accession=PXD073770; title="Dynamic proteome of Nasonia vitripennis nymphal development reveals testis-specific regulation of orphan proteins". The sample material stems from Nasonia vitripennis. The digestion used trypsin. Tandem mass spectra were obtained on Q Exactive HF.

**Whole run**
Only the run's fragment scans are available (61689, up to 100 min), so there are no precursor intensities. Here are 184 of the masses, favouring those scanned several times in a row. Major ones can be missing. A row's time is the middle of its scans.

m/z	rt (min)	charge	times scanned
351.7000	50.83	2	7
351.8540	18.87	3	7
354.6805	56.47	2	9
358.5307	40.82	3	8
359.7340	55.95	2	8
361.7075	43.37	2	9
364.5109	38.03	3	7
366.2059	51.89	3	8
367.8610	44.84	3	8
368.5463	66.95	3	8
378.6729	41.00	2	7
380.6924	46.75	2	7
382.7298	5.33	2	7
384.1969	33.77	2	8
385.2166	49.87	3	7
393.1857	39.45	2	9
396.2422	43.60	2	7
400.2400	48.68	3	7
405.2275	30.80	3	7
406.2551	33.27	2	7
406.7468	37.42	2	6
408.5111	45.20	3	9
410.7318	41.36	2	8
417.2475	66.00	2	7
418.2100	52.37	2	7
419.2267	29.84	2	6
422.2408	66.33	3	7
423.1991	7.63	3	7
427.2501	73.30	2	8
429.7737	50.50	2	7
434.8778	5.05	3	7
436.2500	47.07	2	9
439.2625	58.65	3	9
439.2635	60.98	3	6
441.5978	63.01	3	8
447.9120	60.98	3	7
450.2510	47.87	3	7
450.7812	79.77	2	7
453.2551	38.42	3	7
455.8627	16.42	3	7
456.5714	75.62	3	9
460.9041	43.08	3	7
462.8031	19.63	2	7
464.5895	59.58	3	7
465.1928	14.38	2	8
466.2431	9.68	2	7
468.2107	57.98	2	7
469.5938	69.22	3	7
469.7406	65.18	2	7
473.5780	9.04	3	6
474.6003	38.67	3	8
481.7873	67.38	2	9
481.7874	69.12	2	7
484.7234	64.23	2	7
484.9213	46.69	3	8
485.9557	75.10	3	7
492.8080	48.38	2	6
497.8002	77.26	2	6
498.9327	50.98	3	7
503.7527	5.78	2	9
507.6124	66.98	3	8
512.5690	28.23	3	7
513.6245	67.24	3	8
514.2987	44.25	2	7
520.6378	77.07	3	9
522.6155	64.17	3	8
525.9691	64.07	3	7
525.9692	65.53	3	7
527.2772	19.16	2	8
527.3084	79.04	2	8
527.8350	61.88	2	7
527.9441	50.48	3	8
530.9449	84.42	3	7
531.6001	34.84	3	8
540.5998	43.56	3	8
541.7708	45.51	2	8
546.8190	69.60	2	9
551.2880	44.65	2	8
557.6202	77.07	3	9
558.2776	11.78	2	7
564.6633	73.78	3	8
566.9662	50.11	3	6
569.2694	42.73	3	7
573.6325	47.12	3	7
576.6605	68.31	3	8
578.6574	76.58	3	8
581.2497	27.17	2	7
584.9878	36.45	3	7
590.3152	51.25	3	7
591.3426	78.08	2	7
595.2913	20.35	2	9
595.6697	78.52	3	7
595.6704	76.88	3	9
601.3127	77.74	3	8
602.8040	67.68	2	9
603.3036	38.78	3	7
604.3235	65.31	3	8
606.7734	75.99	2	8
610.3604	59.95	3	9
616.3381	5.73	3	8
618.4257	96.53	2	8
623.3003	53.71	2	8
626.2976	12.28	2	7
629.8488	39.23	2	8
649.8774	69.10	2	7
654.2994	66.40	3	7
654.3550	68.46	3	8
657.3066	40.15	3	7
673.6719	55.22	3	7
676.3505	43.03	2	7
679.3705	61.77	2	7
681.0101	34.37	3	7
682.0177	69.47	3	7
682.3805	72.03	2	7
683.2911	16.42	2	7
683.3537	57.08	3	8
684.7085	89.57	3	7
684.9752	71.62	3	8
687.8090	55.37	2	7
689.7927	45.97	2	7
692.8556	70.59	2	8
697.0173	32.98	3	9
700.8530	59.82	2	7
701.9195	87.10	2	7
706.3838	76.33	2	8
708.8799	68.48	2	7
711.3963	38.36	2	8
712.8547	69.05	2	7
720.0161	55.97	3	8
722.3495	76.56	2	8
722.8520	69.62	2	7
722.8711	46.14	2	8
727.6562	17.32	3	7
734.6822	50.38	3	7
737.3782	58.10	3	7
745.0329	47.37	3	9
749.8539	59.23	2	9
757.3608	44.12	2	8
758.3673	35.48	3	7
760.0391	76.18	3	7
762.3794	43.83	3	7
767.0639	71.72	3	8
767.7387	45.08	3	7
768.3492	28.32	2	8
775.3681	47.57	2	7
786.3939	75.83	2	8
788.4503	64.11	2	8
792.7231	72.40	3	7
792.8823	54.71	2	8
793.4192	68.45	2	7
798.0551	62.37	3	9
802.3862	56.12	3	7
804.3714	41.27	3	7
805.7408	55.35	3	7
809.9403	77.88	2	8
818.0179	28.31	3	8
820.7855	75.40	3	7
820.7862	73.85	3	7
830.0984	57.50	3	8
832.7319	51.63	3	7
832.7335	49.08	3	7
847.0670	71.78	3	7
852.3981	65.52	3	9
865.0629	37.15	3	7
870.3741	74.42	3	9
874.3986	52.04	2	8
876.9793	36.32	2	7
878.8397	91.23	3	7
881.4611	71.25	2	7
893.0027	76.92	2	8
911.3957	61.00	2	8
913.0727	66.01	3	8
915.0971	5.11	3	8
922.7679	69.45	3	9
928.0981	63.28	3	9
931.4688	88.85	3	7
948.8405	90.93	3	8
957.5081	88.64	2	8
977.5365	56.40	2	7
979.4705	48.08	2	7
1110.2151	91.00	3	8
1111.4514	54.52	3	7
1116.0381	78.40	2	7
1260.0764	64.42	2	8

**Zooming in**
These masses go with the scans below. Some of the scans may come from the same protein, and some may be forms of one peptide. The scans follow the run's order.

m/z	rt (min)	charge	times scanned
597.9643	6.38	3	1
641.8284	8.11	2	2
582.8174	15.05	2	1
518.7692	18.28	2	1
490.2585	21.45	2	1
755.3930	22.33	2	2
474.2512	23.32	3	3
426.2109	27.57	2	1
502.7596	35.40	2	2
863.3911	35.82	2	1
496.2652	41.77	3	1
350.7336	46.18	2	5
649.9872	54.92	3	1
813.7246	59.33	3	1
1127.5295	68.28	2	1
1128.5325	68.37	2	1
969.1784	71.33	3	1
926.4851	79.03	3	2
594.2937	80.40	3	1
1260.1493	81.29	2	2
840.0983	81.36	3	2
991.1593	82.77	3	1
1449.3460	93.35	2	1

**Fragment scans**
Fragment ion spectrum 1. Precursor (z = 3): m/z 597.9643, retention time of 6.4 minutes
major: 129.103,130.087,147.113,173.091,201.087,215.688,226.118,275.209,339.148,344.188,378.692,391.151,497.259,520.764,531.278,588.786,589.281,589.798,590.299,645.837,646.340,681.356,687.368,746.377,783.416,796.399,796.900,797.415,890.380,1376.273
Best hit: no reliable match

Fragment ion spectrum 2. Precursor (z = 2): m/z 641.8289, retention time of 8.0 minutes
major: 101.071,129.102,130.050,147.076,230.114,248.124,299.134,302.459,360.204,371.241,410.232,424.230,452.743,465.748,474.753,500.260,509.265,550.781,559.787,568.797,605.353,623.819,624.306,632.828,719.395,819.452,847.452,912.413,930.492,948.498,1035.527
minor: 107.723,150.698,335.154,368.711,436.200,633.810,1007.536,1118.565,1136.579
Best hit: TLRPHNQTSTQ
How sure: confident, 99%
Could also be: nothing close
Protein: N-terminal methionine N(alpha)-acetyltransferase NatE (A0A7M7GKX6)
Annotated peaks: 101.071 imm. Q, 130.050 y1-NH3, 147.076 y1, 230.114 y2-H2O, 248.124 y2, 335.154 y3, 360.204 b6^2, 371.241 b3, 424.230 b7^2, 436.200 y4, 465.748 b8-H2O^2, 474.753 b8^2, 509.265 b9-H2O^2, 559.787 b10-H2O^2, 568.797 b10^2, 605.353 b5, 632.828 p-H2O^2, 719.395 b6, 819.452 a7, 847.452 b7, 912.413 y8, 930.492 b8-H2O, 948.498 b8, 1007.536 a9, 1035.527 b9, 1118.565 b10-H2O, 1136.579 b10

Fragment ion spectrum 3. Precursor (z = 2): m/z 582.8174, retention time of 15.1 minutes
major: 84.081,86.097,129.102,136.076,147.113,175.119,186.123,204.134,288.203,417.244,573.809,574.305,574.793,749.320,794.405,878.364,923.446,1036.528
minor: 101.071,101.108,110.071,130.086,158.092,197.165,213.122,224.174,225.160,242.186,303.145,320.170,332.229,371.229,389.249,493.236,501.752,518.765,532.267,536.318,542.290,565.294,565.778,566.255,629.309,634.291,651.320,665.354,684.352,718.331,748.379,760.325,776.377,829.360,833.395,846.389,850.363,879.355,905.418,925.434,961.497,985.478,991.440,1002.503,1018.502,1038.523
Best hit: KLEEEFGKGK
How sure: confident, 99%
Could also be: nothing close
Protein: Uncharacterized protein (A0A7M7H3I1)
Annotated peaks: 84.081 imm. K-NH3, 86.097 imm. L/I, 101.108 a1, 129.102 y1-H2O, 130.086 y1-NH3, 147.113 y1, 186.123 y2-H2O, 204.134 y2, 224.174 b2-H2O, 225.160 b2-NH3, 242.186 b2, 332.229 y3, 371.229 b3, 389.249 y4, 518.765 y9^2, 536.318 y5, 573.809 p-H2O^2, 574.305 p-NH3^2, 629.309 b5, 665.354 y6, 776.377 b6, 794.405 y7, 833.395 b7, 923.446 y8, 961.497 b8, 1018.502 b9, 1036.528 y9

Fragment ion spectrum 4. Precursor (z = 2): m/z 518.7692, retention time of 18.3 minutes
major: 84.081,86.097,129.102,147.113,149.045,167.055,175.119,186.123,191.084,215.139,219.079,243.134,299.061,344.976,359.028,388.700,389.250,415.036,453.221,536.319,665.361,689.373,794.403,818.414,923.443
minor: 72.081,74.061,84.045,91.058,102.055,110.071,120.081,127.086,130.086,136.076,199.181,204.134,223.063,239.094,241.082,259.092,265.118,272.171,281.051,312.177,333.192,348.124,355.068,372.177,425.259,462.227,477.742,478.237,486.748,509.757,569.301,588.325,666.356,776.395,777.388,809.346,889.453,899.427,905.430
Compared with scan 3, this peptide measures about 128.10 Da lighter. Recurring here: that scan's y1, y2, y4, y5, y6, y7 and y8. Shifted by that mass: that scan's b3 to 243.134 (b2 here).
Best hit: LEEEFGKGK
How sure: confident, 99%
Could also be: nothing close
Protein: Uncharacterized protein (A0A7M7H3I1)
Annotated peaks: 84.045 imm. E-H2O, 84.081 imm. K-NH3, 86.097 imm. L/I, 102.055 imm. E, 120.081 imm. F, 129.102 y1-H2O, 130.086 y1-NH3, 147.113 y1, 186.123 y2-H2O, 204.134 y2, 215.139 a2, 241.082 int EE-H2O, 243.134 b2, 259.092 int EE, 333.192 int FGK, 372.177 b3, 388.700 y7-H2O^2, 389.250 y4, 453.221 y8-H2O^2, 462.227 y8^2, 536.319 y5, 665.361 y6, 776.395 y7-H2O, 794.403 y7, 905.430 y8-H2O, 923.443 y8

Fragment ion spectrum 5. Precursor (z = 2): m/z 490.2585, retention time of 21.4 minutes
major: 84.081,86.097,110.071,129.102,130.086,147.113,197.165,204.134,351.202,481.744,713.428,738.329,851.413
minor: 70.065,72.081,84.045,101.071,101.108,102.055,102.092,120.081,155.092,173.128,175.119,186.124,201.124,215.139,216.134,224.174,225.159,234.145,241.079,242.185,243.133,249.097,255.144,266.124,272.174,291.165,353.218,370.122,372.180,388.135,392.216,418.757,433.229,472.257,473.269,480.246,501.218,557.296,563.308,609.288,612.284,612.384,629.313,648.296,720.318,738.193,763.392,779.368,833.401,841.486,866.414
Against scan 3, the neutral mass is about 185.12 Da lighter. Shared peaks include that scan's b2, b5, b7, y1 and y2. Moved by the same mass: scan 3's y5 to 351.202 (y3 here), y6 to 480.246 (y4 here), y7 to 609.288 (y5 here), y8 to 738.329 (y6 here), y9 to 851.413 (y7 here).
Best hit: KLEEEFGK
How sure: confident, 99%
Could also be: nothing close
Protein: Uncharacterized protein (A0A7M7H3I1)
Annotated peaks: 84.045 imm. E-H2O, 84.081 imm. K-NH3, 86.097 imm. L/I, 101.108 a1, 102.055 imm. E, 120.081 imm. F, 129.102 y1-H2O, 130.086 y1-NH3, 147.113 y1, 186.124 y2-H2O, 204.134 y2, 224.174 b2-H2O, 225.159 b2-NH3, 242.185 b2, 351.202 y3, 353.218 b3-H2O, 370.122 int EEE-H2O, 388.135 int EEE, 480.246 y4, 481.744 p-NH3^2, 501.218 int LEEE, 609.288 y5, 612.284 b5-NH3, 629.313 b5, 720.318 y6-H2O, 738.329 y6, 833.401 b7, 851.413 y7

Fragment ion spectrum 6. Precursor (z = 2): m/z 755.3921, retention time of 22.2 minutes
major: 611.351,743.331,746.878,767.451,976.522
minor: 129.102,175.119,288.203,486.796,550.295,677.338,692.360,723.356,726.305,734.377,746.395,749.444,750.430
Best hit: NREEVDPRPELR
How sure: fairly confident, 90%
Could also be: nothing close
Protein: LsmAD domain-containing protein (A0A7M7QW75)
Annotated peaks: 175.119 y1, 288.203 y2, 726.305 b6-NH3, 743.331 b6, 746.395 p-H2O^2, 746.878 p-NH3^2, 749.444 y6-H2O, 750.430 y6-NH3, 767.451 y6

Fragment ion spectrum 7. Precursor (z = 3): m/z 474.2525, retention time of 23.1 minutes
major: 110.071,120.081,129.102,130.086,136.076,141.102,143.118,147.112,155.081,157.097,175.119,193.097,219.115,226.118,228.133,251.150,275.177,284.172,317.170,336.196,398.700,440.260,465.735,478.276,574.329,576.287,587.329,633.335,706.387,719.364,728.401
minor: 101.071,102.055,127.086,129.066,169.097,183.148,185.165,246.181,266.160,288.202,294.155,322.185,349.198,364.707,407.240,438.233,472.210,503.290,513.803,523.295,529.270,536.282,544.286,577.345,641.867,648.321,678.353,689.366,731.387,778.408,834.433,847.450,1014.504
Best hit: GVLHAVEQM[Oxidation]GVHK
How sure: confident, 99%
Could also be: nothing close
Protein: Uncharacterized protein (A0A7M7H3I1)
Annotated peaks: 101.071 imm. Q, 102.055 imm. E, 110.071 imm. H, 129.102 a2, 130.086 y1-NH3, 147.112 y1, 157.097 b2, 266.160 y2-H2O, 284.172 y2, 294.155 y5^2, 322.185 int LHA, 407.240 b4, 440.260 y4, 478.276 b5, 523.295 y5-CH4SO, 544.286 y10-CH4SO^2, 576.287 y10^2, 577.345 b6, 706.387 b7, 1014.504 y9

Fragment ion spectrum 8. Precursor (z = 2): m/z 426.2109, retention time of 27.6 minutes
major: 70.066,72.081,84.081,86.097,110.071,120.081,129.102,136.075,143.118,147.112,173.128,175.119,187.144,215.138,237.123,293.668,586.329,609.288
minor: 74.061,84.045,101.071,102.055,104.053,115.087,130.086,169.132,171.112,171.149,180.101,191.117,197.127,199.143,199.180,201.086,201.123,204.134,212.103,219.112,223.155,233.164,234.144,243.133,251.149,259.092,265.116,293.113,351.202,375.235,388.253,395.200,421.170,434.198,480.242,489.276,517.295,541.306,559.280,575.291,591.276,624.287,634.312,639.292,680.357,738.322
Relative to scan 5, the neutral mass is about 128.10 Da lighter. Recurring here: scan 5's y1, y2, y3, y4, y5 and y6.
Best hit: LEEEFGK
How sure: confident, 99%
Could also be: nothing close
Protein: Uncharacterized protein (A0A7M7H3I1)
Annotated peaks: 84.045 imm. E-H2O, 84.081 imm. K-NH3, 86.097 imm. L/I, 102.055 imm. E, 120.081 imm. F, 129.102 y1-H2O, 130.086 y1-NH3, 147.112 y1, 204.134 y2, 215.138 a2, 243.133 b2, 351.202 y3, 480.242 y4, 591.276 y5-H2O, 609.288 y5, 738.322 y6

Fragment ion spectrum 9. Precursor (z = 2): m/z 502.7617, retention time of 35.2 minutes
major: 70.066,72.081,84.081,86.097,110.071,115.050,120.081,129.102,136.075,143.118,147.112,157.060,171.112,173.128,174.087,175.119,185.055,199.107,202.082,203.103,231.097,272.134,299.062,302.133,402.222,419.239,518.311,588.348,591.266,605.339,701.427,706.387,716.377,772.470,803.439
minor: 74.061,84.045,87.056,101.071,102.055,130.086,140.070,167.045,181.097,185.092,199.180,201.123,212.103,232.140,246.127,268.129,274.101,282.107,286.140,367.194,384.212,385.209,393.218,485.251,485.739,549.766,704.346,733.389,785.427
Best hit: SNPTSVPFR
How sure: confident, 99%
Could also be: nothing close
Protein: LsmAD domain-containing protein (A0A7M7QW75)
Annotated peaks: 70.066 imm. P, 72.081 imm. V, 74.061 imm. T, 87.056 imm. N, 120.081 imm. F, 171.112 int PT-CO, 174.087 a2, 175.119 y1, 181.097 int PT-H2O, 185.055 b2-NH3, 199.107 int PT, 202.082 b2, 212.103 int NP, 268.129 int PTS-H2O, 282.107 b3-NH3, 286.140 int PTS, 385.209 int PTSV, 393.218 y7-H2O^2, 402.222 y7^2, 419.239 y3, 518.311 y4, 605.339 y5, 706.387 y6, 785.427 y7-H2O, 803.439 y7

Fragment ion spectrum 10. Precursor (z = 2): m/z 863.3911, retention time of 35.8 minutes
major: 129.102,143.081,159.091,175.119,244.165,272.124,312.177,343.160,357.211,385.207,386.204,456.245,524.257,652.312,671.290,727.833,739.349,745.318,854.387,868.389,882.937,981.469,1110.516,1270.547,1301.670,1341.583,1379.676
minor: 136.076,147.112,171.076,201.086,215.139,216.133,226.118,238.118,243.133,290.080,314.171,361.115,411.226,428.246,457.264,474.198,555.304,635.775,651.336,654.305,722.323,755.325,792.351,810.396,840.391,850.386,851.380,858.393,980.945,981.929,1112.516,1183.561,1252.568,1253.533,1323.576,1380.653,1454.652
Best hit: AAEIAC[Carbamidomethyl]EIESQPDHR
How sure: fairly confident, 90%
Could also be: nothing close
Protein: LsmAD domain-containing protein (A0A7M7QW75)
Annotated peaks: 143.081 b2, 175.119 y1, 201.086 int AE, 215.139 int EI-CO, 226.118 int QP, 243.133 int EI, 272.124 b3, 290.080 int C[Carbamidomethyl]E, 312.177 y2, 314.171 int AEI, 357.211 a4, 361.115 int AC[Carbamidomethyl]E, 385.207 b4, 428.246 a5, 456.245 b5, 474.198 int EIAC[Carbamidomethyl], 524.257 y4, 635.775 y10^2, 652.312 y5, 671.290 y11^2, 722.323 y6-NH3, 727.833 y12^2, 739.349 y6, 745.318 b7, 792.351 y13^2, 840.391 b8-H2O, 850.386 y7-H2O, 854.387 p-H2O^2, 858.393 b8, 868.389 y7, 981.469 y8, 1110.516 y9, 1253.533 y10-NH3, 1270.547 y10, 1323.576 y11-H2O, 1341.583 y11, 1454.652 y12

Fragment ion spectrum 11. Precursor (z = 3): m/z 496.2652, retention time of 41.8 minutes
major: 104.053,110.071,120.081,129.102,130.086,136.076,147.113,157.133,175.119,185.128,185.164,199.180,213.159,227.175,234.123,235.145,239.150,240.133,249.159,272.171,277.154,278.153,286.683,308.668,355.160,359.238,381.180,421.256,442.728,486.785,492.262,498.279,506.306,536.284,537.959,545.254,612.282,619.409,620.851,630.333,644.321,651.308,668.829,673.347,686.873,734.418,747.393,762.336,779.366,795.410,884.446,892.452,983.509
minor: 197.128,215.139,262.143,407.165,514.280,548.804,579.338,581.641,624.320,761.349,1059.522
Best hit: VFHDRLINTQDK picked at isotope +1
How sure: doubtful, 20%
Could also be: QVIKAAQEDLSER (doubtful, 5%)
The fragments do not clearly separate these candidates.
Annotated peaks (first sequence): 110.071 imm. H, 120.081 imm. F, 129.102 y1-H2O, 130.086 y1-NH3, 147.113 y1, 262.143 y2, 498.279 b8^2, 548.804 b9^2

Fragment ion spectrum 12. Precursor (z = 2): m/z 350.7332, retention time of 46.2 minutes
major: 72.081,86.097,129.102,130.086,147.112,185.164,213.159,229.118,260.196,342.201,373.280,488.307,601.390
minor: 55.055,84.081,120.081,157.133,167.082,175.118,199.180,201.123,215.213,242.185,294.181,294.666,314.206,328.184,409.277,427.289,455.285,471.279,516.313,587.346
Best hit: none found

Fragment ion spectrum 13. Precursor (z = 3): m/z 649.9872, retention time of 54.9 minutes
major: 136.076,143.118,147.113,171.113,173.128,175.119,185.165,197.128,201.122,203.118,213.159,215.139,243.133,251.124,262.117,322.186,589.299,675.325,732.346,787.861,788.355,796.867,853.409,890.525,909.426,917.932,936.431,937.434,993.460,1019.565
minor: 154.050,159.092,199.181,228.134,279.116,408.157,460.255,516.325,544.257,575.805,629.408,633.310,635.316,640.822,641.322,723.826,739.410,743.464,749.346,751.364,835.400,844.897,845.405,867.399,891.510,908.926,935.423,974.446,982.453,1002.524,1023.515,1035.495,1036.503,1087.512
Best hit: LELENGDEEERFAAVAR
How sure: confident, 99%
Could also be: nothing close
Protein: LsmAD domain-containing protein (A0A7M7QW75)
Annotated peaks: 143.118 int AV-CO, 171.113 int AV, 175.119 y1, 215.139 a2, 243.133 b2, 460.255 y8^2, 589.299 y10^2, 675.325 y12^2, 723.826 y13-NH3^2, 732.346 y13^2, 787.861 y14-H2O^2, 788.355 y14-NH3^2, 796.867 y14^2, 844.897 y15-NH3^2, 845.405 y15-NH3^2+i, 853.409 y15^2, 908.926 y16-H2O^2, 909.426 y16-H2O^2+i, 917.932 y16^2

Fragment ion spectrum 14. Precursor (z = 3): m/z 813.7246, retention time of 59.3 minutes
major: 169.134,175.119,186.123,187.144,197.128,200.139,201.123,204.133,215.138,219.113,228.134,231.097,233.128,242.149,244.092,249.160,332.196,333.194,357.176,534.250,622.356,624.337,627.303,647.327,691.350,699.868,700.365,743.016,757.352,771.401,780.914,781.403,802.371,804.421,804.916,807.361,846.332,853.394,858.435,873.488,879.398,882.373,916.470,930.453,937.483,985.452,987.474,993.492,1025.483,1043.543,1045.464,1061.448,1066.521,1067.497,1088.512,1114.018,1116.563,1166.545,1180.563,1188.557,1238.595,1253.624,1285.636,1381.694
Best hit: GKFGYYHVDVANTESFTAAYAK
How sure: confident, 99%
Could also be: nothing close
Protein: Uncharacterized protein (A0A7M7H3I1)
Annotated peaks: 186.123 b2, 200.139 y2-H2O, 201.123 y2-NH3, 333.194 b3, 534.250 b9^2, 624.337 y6, 771.401 y7, 853.394 b7, 858.435 y8, 985.452 b18-H2O^2, 987.474 y9, 1025.483 y18^2, 1045.464 y19-NH3^2, 1067.497 b9, 1088.512 y10, 1166.545 b10

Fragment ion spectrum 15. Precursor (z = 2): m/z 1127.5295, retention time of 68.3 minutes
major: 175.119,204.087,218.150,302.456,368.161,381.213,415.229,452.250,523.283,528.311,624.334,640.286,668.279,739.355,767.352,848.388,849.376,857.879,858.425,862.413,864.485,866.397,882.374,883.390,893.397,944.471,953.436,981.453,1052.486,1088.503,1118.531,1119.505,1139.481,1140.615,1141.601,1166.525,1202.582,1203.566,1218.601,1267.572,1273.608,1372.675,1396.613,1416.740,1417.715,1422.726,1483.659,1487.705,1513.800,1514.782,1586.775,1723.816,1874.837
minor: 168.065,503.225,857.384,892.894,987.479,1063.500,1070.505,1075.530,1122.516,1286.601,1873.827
Relative to scan 14, this peptide measures about 185.11 Da lighter. Shared peaks include scan 14's y6, y8 and y9. Moved by the same mass: scan 14's b7 to 668.279 (b5 here), b9 to 882.374 (b7 here), b10 to 981.453 (b8 here).
Best hit: FGYYHVDVANTESFTAAYAK
How sure: confident, 99%
Could also be: nothing close
Protein: Uncharacterized protein (A0A7M7H3I1)
Annotated peaks: 218.150 y2, 368.161 b3, 381.213 y3, 452.250 y4, 523.283 y5, 624.334 y6, 640.286 a5, 668.279 b5, 739.355 a6, 767.352 b6, 857.384 b15-H2O^2, 857.879 b15-NH3^2, 858.425 y8, 862.413 y16^2, 866.397 b15^2, 882.374 b7, 892.894 b16-H2O^2, 893.397 b16-NH3^2, 981.453 b8, 987.479 y9, 1052.486 b9, 1070.505 y10-H2O, 1118.531 p-H2O^2, 1166.525 b10, 1202.582 y11, 1267.572 b11, 1273.608 y12, 1372.675 y13, 1396.613 b12, 1483.659 b13, 1487.705 y14, 1586.775 y15, 1723.816 y16, 1873.827 b17, 1874.837 b17+i

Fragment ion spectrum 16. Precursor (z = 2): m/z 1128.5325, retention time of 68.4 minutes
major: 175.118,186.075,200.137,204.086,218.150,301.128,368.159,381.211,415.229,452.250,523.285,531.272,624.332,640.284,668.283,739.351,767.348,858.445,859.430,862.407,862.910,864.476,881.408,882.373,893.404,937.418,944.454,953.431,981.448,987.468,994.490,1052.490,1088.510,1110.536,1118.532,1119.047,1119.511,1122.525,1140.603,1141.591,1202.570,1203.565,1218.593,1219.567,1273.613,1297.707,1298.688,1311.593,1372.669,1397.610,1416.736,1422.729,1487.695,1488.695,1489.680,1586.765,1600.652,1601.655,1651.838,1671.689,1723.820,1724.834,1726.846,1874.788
Best hit: FGYYHVDVANTESFTAAYAK picked at isotope +2
How sure: confident, 99%
Could also be: nothing close
Protein: Uncharacterized protein (A0A7M7H3I1)
Annotated peaks: 200.137 y2-H2O, 218.150 y2, 301.128 int YH, 368.159 b3, 381.211 y3, 452.250 y4, 523.285 y5, 624.332 y6, 640.284 a5, 668.283 b5, 739.351 a6, 767.348 b6, 858.445 y8, 862.407 y16^2, 862.910 y16^2+i, 882.373 b7, 937.418 b17^2, 981.448 b8, 987.468 y9, 1052.490 b9, 1088.510 y10, 1118.532 p-H2O^2, 1202.570 y11, 1203.565 y11+i, 1273.613 y12, 1372.669 y13, 1487.695 y14, 1488.695 y14+i, 1586.765 y15, 1723.820 y16, 1724.834 y16+i

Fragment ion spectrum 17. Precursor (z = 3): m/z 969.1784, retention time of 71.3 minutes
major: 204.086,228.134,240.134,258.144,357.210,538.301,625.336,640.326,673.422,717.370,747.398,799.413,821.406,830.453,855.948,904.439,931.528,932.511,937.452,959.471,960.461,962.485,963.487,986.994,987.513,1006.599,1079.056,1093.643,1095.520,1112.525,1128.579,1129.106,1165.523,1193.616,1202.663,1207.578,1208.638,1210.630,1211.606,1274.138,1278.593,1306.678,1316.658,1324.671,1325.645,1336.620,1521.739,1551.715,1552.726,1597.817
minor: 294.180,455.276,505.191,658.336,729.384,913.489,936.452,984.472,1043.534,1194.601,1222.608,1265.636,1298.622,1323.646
Best hit: EKVQYVAIFDLPEYDSPHVVEGLKK picked at isotope +2
How sure: confident, 99%
Could also be: nothing close
Protein: Uncharacterized protein (A0A7M7H3I1)
Annotated peaks: 240.134 b2-H2O, 258.144 b2, 357.210 b3, 455.276 y8^2, 505.191 int PEYD, 673.422 y6, 729.384 b6-H2O, 747.398 b6, 799.413 y14^2, 855.948 y15^2, 931.528 b8, 962.485 p-H2O^3, 986.994 y17^2, 1006.599 y9, 1043.534 y18^2, 1079.056 y19^2, 1093.643 y10, 1128.579 y20^2, 1193.616 b10, 1208.638 y11, 1265.636 y22-NH3^2, 1274.138 y22^2, 1306.678 b11, 1597.817 y14

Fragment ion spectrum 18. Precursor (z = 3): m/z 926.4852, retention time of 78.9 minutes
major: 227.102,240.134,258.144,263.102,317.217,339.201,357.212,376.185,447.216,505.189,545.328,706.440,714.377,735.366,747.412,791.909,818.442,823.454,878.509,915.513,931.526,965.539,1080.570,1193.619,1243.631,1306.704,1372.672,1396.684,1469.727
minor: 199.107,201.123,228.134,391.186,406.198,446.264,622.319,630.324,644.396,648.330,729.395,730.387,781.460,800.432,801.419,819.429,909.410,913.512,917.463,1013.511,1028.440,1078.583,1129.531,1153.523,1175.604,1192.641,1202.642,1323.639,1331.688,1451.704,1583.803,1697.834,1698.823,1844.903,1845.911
Best hit: EKVQYVAIFDLPEYDSPHVVEGLK picked at isotope +2
How sure: confident, 99%
Could also be: nothing close
Protein: Uncharacterized protein (A0A7M7H3I1)
Annotated peaks: 199.107 int PE-CO, 227.102 int PE, 228.134 int VQ, 240.134 b2-H2O, 258.144 b2, 263.102 int FD, 317.217 y3, 339.201 b3-H2O, 357.212 b3, 376.185 int IFD, 446.264 y4, 505.189 int PEYD, 545.328 y5, 622.319 y11^2, 630.324 b5-H2O, 644.396 y6, 648.330 b5, 729.395 b6-H2O, 735.366 y13^2, 781.460 y7, 791.909 y14^2, 800.432 b7-H2O, 801.419 b7-NH3, 818.442 b7, 878.509 y8, 913.512 b8-H2O, 931.526 b8, 965.539 y9, 1078.583 b9, 1080.570 y10, 1175.604 b10-H2O, 1193.619 b10, 1243.631 y11, 1306.704 b11, 1372.672 y12, 1451.704 y13-H2O, 1469.727 y13, 1697.834 y15, 1844.903 y16, 1845.911 y16+i

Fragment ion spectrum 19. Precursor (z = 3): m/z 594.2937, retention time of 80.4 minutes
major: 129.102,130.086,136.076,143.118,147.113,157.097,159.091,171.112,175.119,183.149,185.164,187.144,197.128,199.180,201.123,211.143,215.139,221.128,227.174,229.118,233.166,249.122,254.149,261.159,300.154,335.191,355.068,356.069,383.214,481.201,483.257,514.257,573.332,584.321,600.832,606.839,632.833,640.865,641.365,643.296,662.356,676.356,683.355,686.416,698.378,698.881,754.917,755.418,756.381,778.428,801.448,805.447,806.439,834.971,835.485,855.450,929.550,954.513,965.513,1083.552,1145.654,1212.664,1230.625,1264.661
Best hit: TFSSQFEVVLEMAHR
How sure: confident, 99%
Could also be: nothing close
Protein: LsmAD domain-containing protein (A0A7M7QW75)
Annotated peaks: 175.119 y1, 221.128 a2, 249.122 b2, 383.214 y3, 514.257 y4, 643.296 y5, 756.381 y6, 855.450 y7, 954.513 y8, 1083.552 y9, 1230.625 y10

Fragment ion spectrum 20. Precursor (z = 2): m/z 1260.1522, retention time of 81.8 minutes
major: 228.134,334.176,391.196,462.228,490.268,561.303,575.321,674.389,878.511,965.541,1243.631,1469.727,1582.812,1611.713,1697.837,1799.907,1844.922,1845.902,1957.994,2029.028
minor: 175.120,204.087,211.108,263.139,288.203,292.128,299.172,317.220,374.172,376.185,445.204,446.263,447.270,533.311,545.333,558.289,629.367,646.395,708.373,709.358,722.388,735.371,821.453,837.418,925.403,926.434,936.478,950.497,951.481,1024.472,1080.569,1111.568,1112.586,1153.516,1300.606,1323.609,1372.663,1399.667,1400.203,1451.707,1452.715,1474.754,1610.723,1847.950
Best hit: VQYVAIFDLPEYDSPHVVEGLK picked at isotope +1
How sure: confident, 99%
Could also be: nothing close
Protein: Uncharacterized protein (A0A7M7H3I1)
Annotated peaks: 211.108 b2-NH3, 228.134 b2, 263.139 int YV, 292.128 int QY, 317.220 y3, 334.176 int YVA, 374.172 b3-NH3, 376.185 int IFD, 391.196 b3, 446.263 y4, 490.268 b4, 533.311 a5, 545.333 y5, 561.303 b5, 646.395 a6, 674.389 b6, 735.371 y13^2, 821.453 b7, 878.511 y8, 936.478 b8, 965.541 y9, 1080.569 y10, 1243.631 y11, 1372.663 y12, 1451.707 y13-H2O, 1452.715 y13-NH3, 1469.727 y13, 1582.812 y14, 1697.837 y15, 1844.922 y16, 1957.994 y17, 2029.028 y18

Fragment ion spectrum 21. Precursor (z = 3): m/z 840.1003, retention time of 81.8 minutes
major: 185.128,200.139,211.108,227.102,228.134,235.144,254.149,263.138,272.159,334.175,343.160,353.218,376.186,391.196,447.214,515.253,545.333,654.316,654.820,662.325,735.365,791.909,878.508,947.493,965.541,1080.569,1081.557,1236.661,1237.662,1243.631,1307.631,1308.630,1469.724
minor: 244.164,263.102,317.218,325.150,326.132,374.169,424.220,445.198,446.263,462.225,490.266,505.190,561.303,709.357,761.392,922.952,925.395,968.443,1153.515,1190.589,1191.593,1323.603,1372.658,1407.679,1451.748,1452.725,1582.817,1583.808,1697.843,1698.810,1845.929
Best hit: VQYVAIFDLPEYDSPHVVEGLK
How sure: confident, 99%
Could also be: nothing close
Protein: Uncharacterized protein (A0A7M7H3I1)
Annotated peaks: 185.128 int AI, 200.139 a2, 211.108 b2-NH3, 227.102 int PE, 228.134 b2, 235.144 int YV-CO, 263.102 int FD, 263.138 int YV, 317.218 y3, 334.175 int YVA, 374.169 b3-NH3, 376.186 int IFD, 391.196 b3, 446.263 y4, 490.266 b4, 505.190 int PEYD, 545.333 y5, 561.303 b5, 735.365 y13^2, 791.909 y14^2, 878.508 y8, 922.952 y16^2, 965.541 y9, 1080.569 y10, 1243.631 y11, 1469.724 y13, 1582.817 y14, 1583.808 y14+i, 1697.843 y15

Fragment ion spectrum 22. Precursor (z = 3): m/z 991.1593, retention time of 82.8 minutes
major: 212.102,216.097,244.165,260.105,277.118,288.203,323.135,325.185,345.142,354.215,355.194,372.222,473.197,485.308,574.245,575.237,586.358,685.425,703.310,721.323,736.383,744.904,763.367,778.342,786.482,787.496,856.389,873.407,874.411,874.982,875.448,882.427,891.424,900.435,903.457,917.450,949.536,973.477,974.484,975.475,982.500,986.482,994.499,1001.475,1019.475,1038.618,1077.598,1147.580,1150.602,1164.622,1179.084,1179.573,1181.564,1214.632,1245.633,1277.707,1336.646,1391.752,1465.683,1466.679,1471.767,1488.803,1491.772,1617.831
Best hit: TNEQTFGIQSTFEPNLSQYTVTLQPK
How sure: confident, 99%
Could also be: nothing close
Protein: LsmAD domain-containing protein (A0A7M7QW75)
Annotated peaks: 212.102 int PN, 216.097 b2, 244.165 y2, 277.118 int FE, 325.185 int PNL, 345.142 b3, 354.215 y3-H2O, 355.194 y3-NH3, 372.222 y3, 473.197 b4, 485.308 y4, 574.245 b5, 586.358 y5, 685.425 y6, 703.310 b6-H2O, 721.323 b6, 736.383 y13-NH3^2, 744.904 y13^2, 778.342 b7, 786.482 y7, 873.407 b8-H2O, 874.411 b8-H2O+i, 891.424 b8, 949.536 y8, 1001.475 b9-H2O, 1019.475 b9, 1077.598 y9, 1147.580 y10-NH3, 1164.622 y10, 1277.707 y11, 1391.752 y12, 1471.767 y13-NH3, 1488.803 y13, 1617.831 y14

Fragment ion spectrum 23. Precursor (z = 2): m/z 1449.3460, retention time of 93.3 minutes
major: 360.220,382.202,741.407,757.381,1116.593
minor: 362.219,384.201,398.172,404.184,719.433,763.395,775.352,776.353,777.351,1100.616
Best hit: none found

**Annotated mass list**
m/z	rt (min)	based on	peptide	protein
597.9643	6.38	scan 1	no label	-
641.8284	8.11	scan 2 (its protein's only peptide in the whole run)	TLRPHNQTSTQ	N-terminal methionine N(alpha)-acetyltransferase NatE (A0A7M7GKX6) (rests on one peptide)
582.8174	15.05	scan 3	KLEEEFGKGK	Uncharacterized protein (A0A7M7H3I1)
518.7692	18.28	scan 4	LEEEFGKGK	Uncharacterized protein (A0A7M7H3I1)
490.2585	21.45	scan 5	KLEEEFGK	Uncharacterized protein (A0A7M7H3I1)
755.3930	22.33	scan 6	NREEVDPRPELR	LsmAD domain-containing protein (A0A7M7QW75)
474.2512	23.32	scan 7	GVLHAVEQM[Oxidation]GVHK	Uncharacterized protein (A0A7M7H3I1)
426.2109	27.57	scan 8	LEEEFGK	Uncharacterized protein (A0A7M7H3I1)
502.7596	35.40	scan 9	SNPTSVPFR	LsmAD domain-containing protein (A0A7M7QW75)
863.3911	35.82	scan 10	AAEIAC[Carbamidomethyl]EIESQPDHR	LsmAD domain-containing protein (A0A7M7QW75)
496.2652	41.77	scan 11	VFHDRLINTQDK picked at isotope +1 (only a guess)	-
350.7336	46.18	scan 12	no label	-
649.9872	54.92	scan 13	LELENGDEEERFAAVAR	LsmAD domain-containing protein (A0A7M7QW75)
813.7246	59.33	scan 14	GKFGYYHVDVANTESFTAAYAK	Uncharacterized protein (A0A7M7H3I1)
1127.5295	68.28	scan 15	FGYYHVDVANTESFTAAYAK	Uncharacterized protein (A0A7M7H3I1)
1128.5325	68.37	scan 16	FGYYHVDVANTESFTAAYAK picked at isotope +2	Uncharacterized protein (A0A7M7H3I1)
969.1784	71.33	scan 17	EKVQYVAIFDLPEYDSPHVVEGLKK picked at isotope +2	Uncharacterized protein (A0A7M7H3I1)
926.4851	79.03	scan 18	EKVQYVAIFDLPEYDSPHVVEGLK picked at isotope +2	Uncharacterized protein (A0A7M7H3I1)
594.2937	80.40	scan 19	TFSSQFEVVLEMAHR	LsmAD domain-containing protein (A0A7M7QW75)
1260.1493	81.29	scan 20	VQYVAIFDLPEYDSPHVVEGLK picked at isotope +1	Uncharacterized protein (A0A7M7H3I1)
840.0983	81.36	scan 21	VQYVAIFDLPEYDSPHVVEGLK	Uncharacterized protein (A0A7M7H3I1)
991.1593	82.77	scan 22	TNEQTFGIQSTFEPNLSQYTVTLQPK	LsmAD domain-containing protein (A0A7M7QW75)
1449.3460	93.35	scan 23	no label	-

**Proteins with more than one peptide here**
- Scans 3, 4, 5, 7, 8, 14, 15, 16, 17, 18, 20 and 21: 10 peptides of Uncharacterized protein (A0A7M7H3I1). These scans cover residues 66-119 and 156-168 of its 304 residues.
- Scans 6, 9, 10, 13, 19 and 22: 6 peptides of LsmAD domain-containing protein (A0A7M7QW75). These scans cover residues 8-16, 67-81, 172-197, 209-223, 226-242 and 476-487 of its 913 residues.